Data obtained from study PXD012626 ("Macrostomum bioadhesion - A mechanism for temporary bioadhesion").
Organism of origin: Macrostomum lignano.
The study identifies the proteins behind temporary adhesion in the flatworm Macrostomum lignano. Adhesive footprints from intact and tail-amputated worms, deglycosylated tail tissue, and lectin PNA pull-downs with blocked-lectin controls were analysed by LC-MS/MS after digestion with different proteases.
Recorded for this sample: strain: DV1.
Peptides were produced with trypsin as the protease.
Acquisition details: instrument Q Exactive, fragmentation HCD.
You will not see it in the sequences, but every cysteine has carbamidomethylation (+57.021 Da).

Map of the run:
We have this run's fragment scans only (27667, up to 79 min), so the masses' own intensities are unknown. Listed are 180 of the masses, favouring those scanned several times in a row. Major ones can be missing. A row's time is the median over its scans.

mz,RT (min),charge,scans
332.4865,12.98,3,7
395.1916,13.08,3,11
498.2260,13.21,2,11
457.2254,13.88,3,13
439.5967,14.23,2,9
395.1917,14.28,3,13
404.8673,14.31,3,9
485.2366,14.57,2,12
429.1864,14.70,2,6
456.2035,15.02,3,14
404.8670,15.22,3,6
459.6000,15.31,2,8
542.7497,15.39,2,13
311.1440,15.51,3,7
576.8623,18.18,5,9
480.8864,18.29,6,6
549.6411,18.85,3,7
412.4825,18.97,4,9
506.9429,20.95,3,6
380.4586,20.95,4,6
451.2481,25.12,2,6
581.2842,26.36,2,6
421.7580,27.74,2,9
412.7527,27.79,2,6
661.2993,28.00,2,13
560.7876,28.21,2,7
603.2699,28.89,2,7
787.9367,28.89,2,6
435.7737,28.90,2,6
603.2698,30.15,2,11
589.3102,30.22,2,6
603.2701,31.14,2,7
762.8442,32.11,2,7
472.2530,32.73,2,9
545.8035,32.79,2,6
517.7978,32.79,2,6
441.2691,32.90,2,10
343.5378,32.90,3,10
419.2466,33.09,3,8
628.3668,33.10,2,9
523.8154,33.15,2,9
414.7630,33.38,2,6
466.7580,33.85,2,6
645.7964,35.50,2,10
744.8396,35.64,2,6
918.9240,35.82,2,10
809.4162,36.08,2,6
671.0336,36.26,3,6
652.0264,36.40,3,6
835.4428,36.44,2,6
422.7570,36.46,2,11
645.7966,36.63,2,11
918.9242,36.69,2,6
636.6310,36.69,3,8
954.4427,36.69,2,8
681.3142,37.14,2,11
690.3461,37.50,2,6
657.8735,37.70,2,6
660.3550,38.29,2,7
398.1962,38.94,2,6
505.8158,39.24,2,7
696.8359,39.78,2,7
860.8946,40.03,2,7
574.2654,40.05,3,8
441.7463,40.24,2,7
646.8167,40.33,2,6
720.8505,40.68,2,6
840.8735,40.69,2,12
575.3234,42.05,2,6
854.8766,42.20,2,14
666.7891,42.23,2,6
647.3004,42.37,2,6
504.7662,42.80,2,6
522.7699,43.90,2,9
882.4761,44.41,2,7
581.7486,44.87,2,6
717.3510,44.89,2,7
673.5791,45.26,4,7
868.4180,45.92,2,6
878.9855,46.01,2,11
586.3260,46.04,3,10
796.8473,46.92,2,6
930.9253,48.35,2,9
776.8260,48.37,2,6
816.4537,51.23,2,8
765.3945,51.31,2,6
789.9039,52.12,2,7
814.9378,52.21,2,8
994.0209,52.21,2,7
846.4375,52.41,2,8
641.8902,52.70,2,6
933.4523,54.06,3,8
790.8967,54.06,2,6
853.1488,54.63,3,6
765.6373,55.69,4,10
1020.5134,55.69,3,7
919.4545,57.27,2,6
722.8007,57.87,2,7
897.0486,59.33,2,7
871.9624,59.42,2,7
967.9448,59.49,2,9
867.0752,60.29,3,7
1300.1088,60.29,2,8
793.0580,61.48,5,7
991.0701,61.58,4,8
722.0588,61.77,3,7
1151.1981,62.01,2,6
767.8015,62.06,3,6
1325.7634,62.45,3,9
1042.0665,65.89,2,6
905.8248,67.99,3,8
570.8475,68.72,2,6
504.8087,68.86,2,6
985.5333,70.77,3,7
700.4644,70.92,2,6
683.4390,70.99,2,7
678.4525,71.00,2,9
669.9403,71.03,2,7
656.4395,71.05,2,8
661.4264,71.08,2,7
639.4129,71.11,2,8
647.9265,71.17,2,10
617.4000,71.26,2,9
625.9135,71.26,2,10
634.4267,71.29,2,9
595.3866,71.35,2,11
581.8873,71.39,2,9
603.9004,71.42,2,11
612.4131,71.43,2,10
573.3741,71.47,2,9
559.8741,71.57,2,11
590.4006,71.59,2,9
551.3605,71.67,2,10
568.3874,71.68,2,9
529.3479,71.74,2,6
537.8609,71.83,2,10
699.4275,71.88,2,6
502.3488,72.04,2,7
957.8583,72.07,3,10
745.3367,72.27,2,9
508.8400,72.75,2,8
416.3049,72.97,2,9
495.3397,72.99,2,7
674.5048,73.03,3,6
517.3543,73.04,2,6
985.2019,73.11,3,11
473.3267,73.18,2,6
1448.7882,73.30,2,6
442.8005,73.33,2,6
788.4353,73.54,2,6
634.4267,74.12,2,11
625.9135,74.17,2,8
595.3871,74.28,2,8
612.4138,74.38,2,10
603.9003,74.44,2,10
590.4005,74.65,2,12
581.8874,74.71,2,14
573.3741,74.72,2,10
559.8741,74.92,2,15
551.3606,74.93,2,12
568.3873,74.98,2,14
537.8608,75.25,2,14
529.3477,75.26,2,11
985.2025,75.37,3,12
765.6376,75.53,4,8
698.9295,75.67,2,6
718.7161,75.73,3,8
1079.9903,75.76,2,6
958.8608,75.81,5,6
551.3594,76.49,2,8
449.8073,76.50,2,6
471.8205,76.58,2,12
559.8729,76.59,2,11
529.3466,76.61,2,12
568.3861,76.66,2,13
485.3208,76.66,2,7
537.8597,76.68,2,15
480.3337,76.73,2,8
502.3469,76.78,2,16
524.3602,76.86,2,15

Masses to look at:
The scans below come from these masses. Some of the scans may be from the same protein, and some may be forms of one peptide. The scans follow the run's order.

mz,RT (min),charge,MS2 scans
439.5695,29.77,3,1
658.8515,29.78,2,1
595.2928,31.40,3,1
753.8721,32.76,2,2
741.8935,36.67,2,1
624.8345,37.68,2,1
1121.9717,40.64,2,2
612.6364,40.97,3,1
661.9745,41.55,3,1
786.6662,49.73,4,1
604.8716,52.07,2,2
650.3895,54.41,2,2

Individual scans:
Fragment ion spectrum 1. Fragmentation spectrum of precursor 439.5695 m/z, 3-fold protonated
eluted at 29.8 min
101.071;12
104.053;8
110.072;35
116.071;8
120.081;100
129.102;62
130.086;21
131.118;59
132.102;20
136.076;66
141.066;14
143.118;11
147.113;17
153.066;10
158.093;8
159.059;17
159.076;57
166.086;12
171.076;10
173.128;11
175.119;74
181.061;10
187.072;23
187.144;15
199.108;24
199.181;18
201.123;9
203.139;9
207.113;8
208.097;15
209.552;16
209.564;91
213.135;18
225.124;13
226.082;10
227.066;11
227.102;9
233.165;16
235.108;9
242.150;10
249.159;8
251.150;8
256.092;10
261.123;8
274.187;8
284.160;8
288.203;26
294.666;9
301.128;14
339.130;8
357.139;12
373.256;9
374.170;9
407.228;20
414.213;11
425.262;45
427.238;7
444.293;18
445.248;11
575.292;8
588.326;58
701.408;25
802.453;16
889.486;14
ID: LQDASTLYHIR
How sure: very strong, 99%
Protein: Uncharacterized protein (BOX15_Mlig010735g2, A0A267H4Y3)
What each peak is: 101.071 (imm Q) | 110.072 (imm H) | 136.076 (imm Y) | 158.093 (y1-NH3) | 175.119 (y1) | 213.135 (y3++) | 225.124 (b2-NH3) | 242.150 (b2) | 288.203 (y2) | 294.666 (y4++) | 414.213 (LYH internal) | 425.262 (y3) | 445.248 (y7++) | 588.326 (y4) | 701.408 (y5) | 802.453 (y6) | 889.486 (y7)

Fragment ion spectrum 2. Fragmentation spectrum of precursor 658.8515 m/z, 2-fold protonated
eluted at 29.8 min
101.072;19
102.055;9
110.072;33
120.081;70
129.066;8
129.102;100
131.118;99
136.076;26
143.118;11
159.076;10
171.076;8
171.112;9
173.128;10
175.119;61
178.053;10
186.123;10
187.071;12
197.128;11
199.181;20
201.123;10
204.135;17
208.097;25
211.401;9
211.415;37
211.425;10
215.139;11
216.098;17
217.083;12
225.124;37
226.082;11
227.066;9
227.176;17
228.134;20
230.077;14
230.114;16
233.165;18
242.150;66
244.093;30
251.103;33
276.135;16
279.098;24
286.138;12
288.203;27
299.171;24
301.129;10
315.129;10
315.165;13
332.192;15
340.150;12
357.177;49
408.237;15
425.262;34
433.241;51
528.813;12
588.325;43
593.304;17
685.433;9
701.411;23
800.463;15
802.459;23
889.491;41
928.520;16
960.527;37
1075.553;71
Same neutral mass as scan 1, at another charge and at about the same time. Recurring here: that scan's b2, y1, y2, y3, y4, y5, y6 and y7.
ID: LQDASTLYHIR
How sure: very strong, 99%
Protein: Uncharacterized protein (BOX15_Mlig010735g2, A0A267H4Y3)
What each peak is: 101.072 (imm Q) | 110.072 (imm H) | 136.076 (imm Y) | 175.119 (y1) | 225.124 (b2-NH3) | 242.150 (b2) | 288.203 (y2) | 315.129 (QDA internal) | 340.150 (b3-NH3) | 357.177 (b3) | 408.237 (y3-NH3) | 425.262 (y3) | 588.325 (y4) | 593.304 (y10-H2O++) | 701.411 (y5) | 802.459 (y6) | 889.491 (y7) | 960.527 (y8) | 1075.553 (y9)

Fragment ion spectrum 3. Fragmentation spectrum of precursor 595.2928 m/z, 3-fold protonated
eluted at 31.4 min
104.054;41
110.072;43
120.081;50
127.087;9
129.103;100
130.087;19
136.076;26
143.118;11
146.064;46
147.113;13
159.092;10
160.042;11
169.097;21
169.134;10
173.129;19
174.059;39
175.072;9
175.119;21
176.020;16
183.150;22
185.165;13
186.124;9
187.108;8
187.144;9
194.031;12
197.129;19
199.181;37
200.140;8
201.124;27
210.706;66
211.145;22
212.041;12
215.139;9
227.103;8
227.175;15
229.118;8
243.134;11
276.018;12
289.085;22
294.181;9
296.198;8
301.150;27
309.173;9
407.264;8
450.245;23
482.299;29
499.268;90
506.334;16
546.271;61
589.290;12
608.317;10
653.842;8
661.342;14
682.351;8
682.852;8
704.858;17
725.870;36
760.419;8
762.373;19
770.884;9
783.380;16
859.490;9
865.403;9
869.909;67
ID: unassigned

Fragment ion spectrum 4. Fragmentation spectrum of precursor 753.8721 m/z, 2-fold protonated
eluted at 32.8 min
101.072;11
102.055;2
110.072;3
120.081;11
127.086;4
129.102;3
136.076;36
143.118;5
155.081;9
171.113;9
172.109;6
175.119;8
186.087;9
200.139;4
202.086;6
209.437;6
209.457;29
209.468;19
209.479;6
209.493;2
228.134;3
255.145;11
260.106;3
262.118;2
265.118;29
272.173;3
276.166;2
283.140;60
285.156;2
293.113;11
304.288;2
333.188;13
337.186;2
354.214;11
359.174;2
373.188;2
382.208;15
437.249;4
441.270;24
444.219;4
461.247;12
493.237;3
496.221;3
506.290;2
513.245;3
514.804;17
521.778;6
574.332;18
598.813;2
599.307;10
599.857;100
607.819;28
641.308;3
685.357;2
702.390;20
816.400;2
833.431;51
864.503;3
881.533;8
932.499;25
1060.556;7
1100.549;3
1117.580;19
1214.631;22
ID: YEPGQVMQLQGTR
How sure: very strong, 99%
Protein: Uncharacterized protein (BOX15_Mlig010735g2, A0A267H4Y3)
What each peak is: 101.072 (imm Q) | 102.055 (imm E) | 127.086 (PG-CO internal) | 136.076 (imm Y) | 155.081 (PG internal) | 175.119 (y1) | 186.087 (GQ internal) | 200.139 (QV-CO internal) | 228.134 (QV internal) | 260.106 (MQ internal) | 265.118 (a2) | 276.166 (y2) | 283.140 (PGQ internal) | 285.156 (GQV internal) | 293.113 (b2) | 333.188 (y3) | 359.174 (QVM internal) | 373.188 (MQL internal) | 382.208 (PGQV internal) | 444.219 (y4-NH3) | 461.247 (y4) | 521.778 (y9-H2O++) | 574.332 (y5) | 598.813 (y11-H2O++) | 599.307 (y11-NH3++) | 607.819 (y11++) | 641.308 (PGQVMQ internal) | 685.357 (y6-NH3) | 702.390 (y6) | 816.400 (y7-NH3) | 833.431 (y7) | 932.499 (y8) | 1060.556 (y9) | 1100.549 (y10-NH3) | 1117.580 (y10) | 1214.631 (y11)

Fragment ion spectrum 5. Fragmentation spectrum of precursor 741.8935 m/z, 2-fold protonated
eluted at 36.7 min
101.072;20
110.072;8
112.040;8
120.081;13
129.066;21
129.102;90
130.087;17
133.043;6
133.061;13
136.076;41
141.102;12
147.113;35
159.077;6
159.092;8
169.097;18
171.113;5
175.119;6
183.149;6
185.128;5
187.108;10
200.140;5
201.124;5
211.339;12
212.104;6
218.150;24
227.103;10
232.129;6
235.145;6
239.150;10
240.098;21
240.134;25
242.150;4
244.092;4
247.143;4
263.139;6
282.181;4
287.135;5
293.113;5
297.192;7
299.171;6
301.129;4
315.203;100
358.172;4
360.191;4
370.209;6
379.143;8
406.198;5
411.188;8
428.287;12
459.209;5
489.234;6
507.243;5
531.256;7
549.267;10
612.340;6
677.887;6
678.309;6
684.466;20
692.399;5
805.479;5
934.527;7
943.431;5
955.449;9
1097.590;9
ID: (ac)-SQKYELTYLPAK
How sure: very strong, 99%
Protein: glutathione transferase (BOX15_Mlig002330g5, A0A267E7C0)
What each peak is: 101.072 (imm Q) | 129.102 (y1-H2O) | 130.087 (y1-NH3) | 136.076 (imm Y) | 147.113 (y1) | 200.140 (y2-H2O) | 201.124 (y2-NH3) | 218.150 (y2) | 240.098 (b2-H2O) | 282.181 (LPA internal) | 297.192 (y3-H2O) | 315.203 (y3) | 406.198 (YEL internal) | 428.287 (y4) | 507.243 (YELT internal) | 531.256 (b4-H2O) | 549.267 (b4) | 678.309 (b5) | 692.399 (y6) | 805.479 (y7) | 934.527 (y8) | 1097.590 (y9)

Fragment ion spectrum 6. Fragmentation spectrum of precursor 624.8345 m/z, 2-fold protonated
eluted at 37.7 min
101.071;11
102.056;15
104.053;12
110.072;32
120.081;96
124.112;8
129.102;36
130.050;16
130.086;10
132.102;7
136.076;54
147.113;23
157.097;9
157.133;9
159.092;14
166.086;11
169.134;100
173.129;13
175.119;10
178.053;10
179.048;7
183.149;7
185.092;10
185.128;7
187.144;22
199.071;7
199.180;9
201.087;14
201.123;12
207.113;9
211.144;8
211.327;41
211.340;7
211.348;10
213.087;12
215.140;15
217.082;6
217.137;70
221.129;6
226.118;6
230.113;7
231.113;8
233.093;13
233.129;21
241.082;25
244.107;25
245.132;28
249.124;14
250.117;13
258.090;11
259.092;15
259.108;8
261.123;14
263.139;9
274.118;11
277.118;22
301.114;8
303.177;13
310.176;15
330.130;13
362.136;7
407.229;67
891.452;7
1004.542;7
ID: LMLADQGIPYK
How sure: very strong, 99%
Protein: glutathione transferase (BOX15_Mlig002330g5, A0A267E7C0)
What each peak is: 101.071 (imm Q) | 104.053 (imm M) | 129.102 (y1-H2O) | 130.086 (y1-NH3) | 136.076 (imm Y) | 147.113 (y1) | 217.137 (a2) | 245.132 (b2) | 301.114 (DQG internal) | 310.176 (y2) | 407.229 (y3) | 891.452 (y8) | 1004.542 (y9)

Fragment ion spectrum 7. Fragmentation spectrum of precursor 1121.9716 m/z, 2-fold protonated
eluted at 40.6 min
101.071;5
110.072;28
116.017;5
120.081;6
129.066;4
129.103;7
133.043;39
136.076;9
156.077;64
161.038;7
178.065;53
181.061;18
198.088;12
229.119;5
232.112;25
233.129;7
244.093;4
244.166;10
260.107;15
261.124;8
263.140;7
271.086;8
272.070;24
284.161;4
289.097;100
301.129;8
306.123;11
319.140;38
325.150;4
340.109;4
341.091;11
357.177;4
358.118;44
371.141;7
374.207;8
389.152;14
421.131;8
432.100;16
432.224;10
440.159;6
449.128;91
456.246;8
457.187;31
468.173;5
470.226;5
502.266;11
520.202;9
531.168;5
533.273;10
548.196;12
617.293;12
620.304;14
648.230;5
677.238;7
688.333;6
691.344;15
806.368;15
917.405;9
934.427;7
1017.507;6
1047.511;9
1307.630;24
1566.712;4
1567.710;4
ID: CQCVEGSDPYLQDASTLYH
How sure: very strong, 99%
Protein: Uncharacterized protein (BOX15_Mlig010735g2, A0A267H4Y3)
What each peak is: 101.071 (imm Q) | 110.072 (imm H) | 133.043 (a1) | 136.076 (imm Y) | 156.077 (y1) | 229.119 (VE internal) | 232.112 (CV-CO internal) | 233.129 (PY-CO internal) | 244.093 (QD internal) | 260.107 (CV internal) | 261.124 (PY internal) | 271.086 (b2-H2O) | 272.070 (b2-NH3) | 289.097 (b2) | 301.129 (y2-H2O) | 319.140 (y2) | 357.177 (LQD internal) | 371.141 (CVE-H2O internal) | 374.207 (PYL internal) | 389.152 (CVE internal) | 421.131 (a3) | 432.100 (b3-NH3) | 432.224 (y3) | 449.128 (b3) | 502.266 (PYLQ internal) | 520.202 (a4) | 531.168 (b4-NH3) | 533.273 (y4) | 548.196 (b4) | 617.293 (PYLQD internal) | 620.304 (y5) | 677.238 (b5) | 688.333 (PYLQDA internal) | 691.344 (y6) | 806.368 (y7) | 917.405 (y8-NH3) | 934.427 (y8) | 1047.511 (y9) | 1307.630 (y11) | 1566.712 (y14) | 1567.710 (y14 isotope)

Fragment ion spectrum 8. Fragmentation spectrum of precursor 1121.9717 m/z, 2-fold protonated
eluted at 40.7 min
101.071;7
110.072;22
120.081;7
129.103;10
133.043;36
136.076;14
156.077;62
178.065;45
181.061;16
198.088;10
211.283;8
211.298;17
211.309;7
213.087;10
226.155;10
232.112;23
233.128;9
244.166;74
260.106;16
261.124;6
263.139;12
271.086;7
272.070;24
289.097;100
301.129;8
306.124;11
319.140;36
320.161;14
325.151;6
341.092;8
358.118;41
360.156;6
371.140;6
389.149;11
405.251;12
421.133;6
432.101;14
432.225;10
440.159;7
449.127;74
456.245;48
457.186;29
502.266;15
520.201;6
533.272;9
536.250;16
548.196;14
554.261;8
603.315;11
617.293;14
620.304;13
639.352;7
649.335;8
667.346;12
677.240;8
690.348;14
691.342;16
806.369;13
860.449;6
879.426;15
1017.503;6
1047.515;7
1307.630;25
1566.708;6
Same precursor as scan 7 and at about the same time. Shared peaks include that scan's y3, y4, y5, y6, y7, y9, y11 and y14.
ID: CQCVEGSDPYLQDASTLYH
How sure: very strong, 99%
Protein: Uncharacterized protein (BOX15_Mlig010735g2, A0A267H4Y3)
What each peak is: 101.071 (imm Q) | 110.072 (imm H) | 133.043 (a1) | 136.076 (imm Y) | 156.077 (y1) | 213.087 (DP internal) | 232.112 (CV-CO internal) | 233.128 (PY-CO internal) | 260.106 (CV internal) | 261.124 (PY internal) | 271.086 (b2-H2O) | 272.070 (b2-NH3) | 289.097 (b2) | 301.129 (y2-H2O) | 319.140 (y2) | 371.140 (CVE-H2O internal) | 389.149 (CVE internal) | 421.133 (a3) | 432.101 (b3-NH3) | 432.225 (y3) | 449.127 (b3) | 502.266 (PYLQ internal) | 520.201 (a4) | 533.272 (y4) | 548.196 (b4) | 617.293 (PYLQD internal) | 620.304 (y5) | 677.240 (b5) | 691.342 (y6) | 806.369 (y7) | 1047.515 (y9) | 1307.630 (y11) | 1566.708 (y14)

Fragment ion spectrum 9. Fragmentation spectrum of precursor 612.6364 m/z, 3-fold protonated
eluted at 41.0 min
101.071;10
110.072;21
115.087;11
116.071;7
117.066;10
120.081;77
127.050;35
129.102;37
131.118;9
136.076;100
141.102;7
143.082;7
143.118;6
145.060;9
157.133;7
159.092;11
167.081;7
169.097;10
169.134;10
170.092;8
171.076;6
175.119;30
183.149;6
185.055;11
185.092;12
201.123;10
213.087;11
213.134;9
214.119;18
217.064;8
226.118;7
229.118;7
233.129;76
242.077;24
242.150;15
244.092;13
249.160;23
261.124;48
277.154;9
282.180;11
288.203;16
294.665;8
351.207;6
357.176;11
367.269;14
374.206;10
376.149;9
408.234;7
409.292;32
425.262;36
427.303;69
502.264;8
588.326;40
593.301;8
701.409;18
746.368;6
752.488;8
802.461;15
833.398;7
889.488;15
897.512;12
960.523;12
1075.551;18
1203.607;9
Compared with scan 2, the neutral mass is about 519.20 Da heavier. Recurring here: scan 2's y2, y3, y4, y5, y6, y7, y8 and y9.
ID: GSDPYLQDASTLYHIR
How sure: very strong, 99%
Protein: Uncharacterized protein (BOX15_Mlig010735g2, A0A267H4Y3)
What each peak is: 101.071 (imm Q) | 110.072 (imm H) | 117.066 (a2) | 127.050 (b2-H2O) | 136.076 (imm Y) | 145.060 (b2) | 175.119 (y1) | 213.134 (y3++) | 242.077 (b3-H2O) | 288.203 (y2) | 294.665 (y4++) | 351.207 (y5++) | 357.176 (LQD internal) | 374.206 (PYL internal) | 376.149 (DPY internal) | 408.234 (y3-NH3) | 425.262 (y3) | 502.264 (PYLQ internal) | 588.326 (y4) | 593.301 (y10-H2O++) | 701.409 (y5) | 802.461 (y6) | 889.488 (y7) | 960.523 (y8) | 1075.551 (y9) | 1203.607 (y10)

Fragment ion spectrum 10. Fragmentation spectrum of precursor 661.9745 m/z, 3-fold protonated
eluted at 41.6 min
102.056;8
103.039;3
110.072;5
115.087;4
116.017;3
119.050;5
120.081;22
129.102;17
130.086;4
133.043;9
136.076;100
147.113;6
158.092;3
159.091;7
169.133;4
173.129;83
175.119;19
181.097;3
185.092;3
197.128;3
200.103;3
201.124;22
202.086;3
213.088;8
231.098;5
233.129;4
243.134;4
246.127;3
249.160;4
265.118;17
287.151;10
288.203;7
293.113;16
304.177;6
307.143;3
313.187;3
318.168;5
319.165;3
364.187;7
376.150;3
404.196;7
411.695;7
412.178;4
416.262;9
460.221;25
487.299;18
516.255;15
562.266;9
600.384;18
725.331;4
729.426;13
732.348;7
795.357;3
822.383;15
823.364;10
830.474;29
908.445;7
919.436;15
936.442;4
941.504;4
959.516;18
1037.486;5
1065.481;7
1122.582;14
ID: unidentified
Some peaks fit a peptide that may have been co-isolated: SLYETELAQLR (2+), giving 175.119 (y1) | 201.124 (b2) | 288.203 (y2) | 364.187 (b3) | 416.262 (y3) | 487.299 (y4) | 600.384 (y5) | 729.426 (y6) | 830.474 (y7) | 959.516 (y8) | 1122.582 (y9)

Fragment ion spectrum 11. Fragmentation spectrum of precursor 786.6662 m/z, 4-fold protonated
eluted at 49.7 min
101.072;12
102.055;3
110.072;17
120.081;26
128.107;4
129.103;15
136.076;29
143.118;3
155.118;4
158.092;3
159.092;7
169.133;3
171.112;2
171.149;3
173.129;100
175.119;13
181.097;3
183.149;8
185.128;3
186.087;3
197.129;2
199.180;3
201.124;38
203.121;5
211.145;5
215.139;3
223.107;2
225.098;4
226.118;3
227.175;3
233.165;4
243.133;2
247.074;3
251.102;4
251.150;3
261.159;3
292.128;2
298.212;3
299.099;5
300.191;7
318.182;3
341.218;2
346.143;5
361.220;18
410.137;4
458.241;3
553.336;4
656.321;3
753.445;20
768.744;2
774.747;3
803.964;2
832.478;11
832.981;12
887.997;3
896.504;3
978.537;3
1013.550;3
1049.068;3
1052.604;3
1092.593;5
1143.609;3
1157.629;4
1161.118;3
ID: no peptide assigned

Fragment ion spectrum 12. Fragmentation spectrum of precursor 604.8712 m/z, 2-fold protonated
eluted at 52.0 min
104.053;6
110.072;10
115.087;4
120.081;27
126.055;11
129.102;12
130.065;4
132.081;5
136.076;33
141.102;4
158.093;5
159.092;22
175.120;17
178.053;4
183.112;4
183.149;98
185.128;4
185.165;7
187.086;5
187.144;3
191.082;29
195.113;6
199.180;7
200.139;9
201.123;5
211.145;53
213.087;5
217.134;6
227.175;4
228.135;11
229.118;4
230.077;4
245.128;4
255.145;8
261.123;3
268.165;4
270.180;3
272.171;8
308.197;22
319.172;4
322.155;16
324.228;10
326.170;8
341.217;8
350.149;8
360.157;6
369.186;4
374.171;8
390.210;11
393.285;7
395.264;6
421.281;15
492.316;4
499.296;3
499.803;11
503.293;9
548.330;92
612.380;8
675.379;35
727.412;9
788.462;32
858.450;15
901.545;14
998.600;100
ID: LPPLLATIASGR
How sure: very strong, 99%
Protein: MD-2-related lipid-recognition domain-containing protein (BOX15_Mlig001709g2, A0A267H6M9)
What each peak is: 158.093 (y1-NH3) | 175.120 (y1) | 183.149 (a2) | 185.128 (LA internal) | 195.113 (PP internal) | 199.180 (LL-CO internal) | 211.145 (b2) | 227.175 (LL internal) | 308.197 (b3) | 319.172 (y3) | 324.228 (PLL internal) | 390.210 (y4) | 393.285 (a4) | 395.264 (PLLA internal) | 421.281 (b4) | 492.316 (PPLLA internal) | 499.803 (y10++) | 503.293 (y5) | 548.330 (y11++) | 675.379 (y7) | 788.462 (y8) | 901.545 (y9) | 998.600 (y10)

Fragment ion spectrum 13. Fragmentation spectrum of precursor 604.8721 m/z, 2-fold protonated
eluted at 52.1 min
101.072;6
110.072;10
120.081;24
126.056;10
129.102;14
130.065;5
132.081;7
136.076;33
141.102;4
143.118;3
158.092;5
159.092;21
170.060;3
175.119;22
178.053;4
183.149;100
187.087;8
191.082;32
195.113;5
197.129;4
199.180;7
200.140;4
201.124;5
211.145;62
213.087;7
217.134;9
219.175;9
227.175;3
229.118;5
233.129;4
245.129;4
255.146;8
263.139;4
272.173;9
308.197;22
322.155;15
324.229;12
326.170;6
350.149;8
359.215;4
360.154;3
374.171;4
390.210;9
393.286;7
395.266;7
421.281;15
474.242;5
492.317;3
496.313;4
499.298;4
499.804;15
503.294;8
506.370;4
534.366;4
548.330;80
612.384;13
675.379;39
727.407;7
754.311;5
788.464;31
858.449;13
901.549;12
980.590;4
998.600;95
Same precursor as scan 12 and at about the same time. Recurring here: that scan's y4, y5, y7, y8, y9, y10, y10++ and y11++.
ID: LPPLLATIASGR
How sure: very strong, 99%
Protein: MD-2-related lipid-recognition domain-containing protein (BOX15_Mlig001709g2, A0A267H6M9)
What each peak is: 158.092 (y1-NH3) | 175.119 (y1) | 183.149 (a2) | 195.113 (PP internal) | 199.180 (LL-CO internal) | 211.145 (b2) | 227.175 (LL internal) | 308.197 (b3) | 324.229 (PLL internal) | 390.210 (y4) | 393.286 (a4) | 395.266 (PLLA internal) | 421.281 (b4) | 492.317 (PPLLA internal) | 496.313 (PLLAT internal) | 499.804 (y10++) | 503.294 (y5) | 506.370 (a5) | 534.366 (b5) | 548.330 (y11++) | 675.379 (y7) | 788.464 (y8) | 901.549 (y9) | 980.590 (y10-H2O) | 998.600 (y10)

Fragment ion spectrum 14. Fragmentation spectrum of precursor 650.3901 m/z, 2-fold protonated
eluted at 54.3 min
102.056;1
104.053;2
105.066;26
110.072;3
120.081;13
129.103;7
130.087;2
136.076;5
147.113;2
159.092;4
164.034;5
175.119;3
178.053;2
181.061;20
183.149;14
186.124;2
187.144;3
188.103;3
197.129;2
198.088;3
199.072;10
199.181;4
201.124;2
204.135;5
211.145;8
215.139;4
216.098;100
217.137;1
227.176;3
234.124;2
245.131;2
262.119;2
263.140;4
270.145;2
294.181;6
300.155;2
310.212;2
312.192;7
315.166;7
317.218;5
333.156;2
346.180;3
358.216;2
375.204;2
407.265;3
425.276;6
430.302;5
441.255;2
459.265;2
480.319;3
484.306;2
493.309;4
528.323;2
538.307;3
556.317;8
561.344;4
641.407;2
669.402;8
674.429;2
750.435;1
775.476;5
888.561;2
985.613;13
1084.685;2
ID: SQVPLTLMLLGK
How sure: very strong, 99%
Protein: AIG1-type G domain-containing protein (BOX15_Mlig005433g1, A0A267DWD5)
What each peak is: 104.053 (imm M) | 129.103 (y1-H2O) | 130.087 (y1-NH3) | 147.113 (y1) | 183.149 (PL-CO internal) | 186.124 (y2-H2O) | 187.144 (LT-CO internal) | 188.103 (a2) | 197.129 (VP internal) | 198.088 (b2-H2O) | 199.072 (b2-NH3) | 199.181 (LL-CO internal) | 204.135 (y2) | 211.145 (PL internal) | 215.139 (LT internal) | 216.098 (b2) | 217.137 (LM-CO internal) | 227.176 (LL internal) | 245.131 (LM internal) | 294.181 (PLT-H2O internal) | 310.212 (VPL internal) | 312.192 (PLT internal) | 315.166 (b3) | 317.218 (y3) | 346.180 (TLM internal) | 358.216 (LML internal) | 425.276 (PLTL internal) | 430.302 (y4) | 459.265 (LTLM internal) | 484.306 (y9-H2O++) | 493.309 (y9++) | 556.317 (PLTLM internal) | 561.344 (y5) | 669.402 (PLTLML internal) | 674.429 (y6) | 775.476 (y7) | 888.561 (y8) | 985.613 (y9) | 1084.685 (y10)

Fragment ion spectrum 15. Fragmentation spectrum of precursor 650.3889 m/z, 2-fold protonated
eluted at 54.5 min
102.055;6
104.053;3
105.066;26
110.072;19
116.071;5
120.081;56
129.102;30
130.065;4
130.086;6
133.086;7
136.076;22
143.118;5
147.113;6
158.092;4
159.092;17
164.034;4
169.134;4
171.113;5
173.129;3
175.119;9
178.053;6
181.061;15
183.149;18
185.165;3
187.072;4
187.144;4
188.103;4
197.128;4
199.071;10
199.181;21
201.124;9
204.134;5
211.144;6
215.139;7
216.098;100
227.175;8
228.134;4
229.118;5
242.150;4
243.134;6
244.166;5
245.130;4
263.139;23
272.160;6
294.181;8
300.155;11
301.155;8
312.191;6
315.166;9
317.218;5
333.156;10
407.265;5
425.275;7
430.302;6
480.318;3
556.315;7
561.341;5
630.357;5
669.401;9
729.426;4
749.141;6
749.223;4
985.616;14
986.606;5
Same precursor as scan 14 and at about the same time. The peaks in common include scan 14's b2, b3, y1, y2, y3, y4, y5 and y9.
ID: SQVPLTLMLLGK
How sure: very strong, 99%
Protein: AIG1-type G domain-containing protein (BOX15_Mlig005433g1, A0A267DWD5)
What each peak is: 104.053 (imm M) | 129.102 (y1-H2O) | 130.086 (y1-NH3) | 147.113 (y1) | 188.103 (a2) | 199.071 (b2-NH3) | 204.134 (y2) | 216.098 (b2) | 294.181 (PLT-H2O internal) | 312.191 (PLT internal) | 315.166 (b3) | 317.218 (y3) | 425.275 (PLTL internal) | 430.302 (y4) | 556.315 (PLTLM internal) | 561.341 (y5) | 669.401 (PLTLML internal) | 985.616 (y9)

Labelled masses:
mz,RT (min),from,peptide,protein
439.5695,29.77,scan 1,LQDASTLYHIR,Uncharacterized protein (A0A267H4Y3)
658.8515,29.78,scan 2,LQDASTLYHIR,Uncharacterized protein (A0A267H4Y3)
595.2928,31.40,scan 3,unknown,-
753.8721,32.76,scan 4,YEPGQVMQLQGTR,Uncharacterized protein (A0A267H4Y3)
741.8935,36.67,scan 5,(ac)-SQKYELTYLPAK,glutathione transferase (A0A267E7C0)
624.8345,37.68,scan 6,LMLADQGIPYK,glutathione transferase (A0A267E7C0)
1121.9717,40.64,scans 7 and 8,CQCVEGSDPYLQDASTLYH,Uncharacterized protein (A0A267H4Y3)
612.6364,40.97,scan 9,GSDPYLQDASTLYHIR,Uncharacterized protein (A0A267H4Y3)
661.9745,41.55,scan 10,unknown,-
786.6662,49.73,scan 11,unknown,-
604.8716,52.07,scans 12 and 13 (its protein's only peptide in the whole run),LPPLLATIASGR,MD-2-related lipid-recognition domain-containing protein (A0A267H6M9) (rests on one peptide)
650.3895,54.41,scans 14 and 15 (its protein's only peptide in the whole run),SQVPLTLMLLGK,AIG1-type G domain-containing protein (A0A267DWD5) (rests on one peptide)

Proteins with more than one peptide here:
- Scans 1, 2, 4, 7, 8 and 9: 4 peptides of Uncharacterized protein (BOX15_Mlig010735g2, A0A267H4Y3). These scans cover residues 122-155 of its 160 residues.
- Scans 5 and 6: 2 peptides of glutathione transferase (BOX15_Mlig002330g5, A0A267E7C0). These scans cover residues 2-13 and 21-31 of its 211 residues.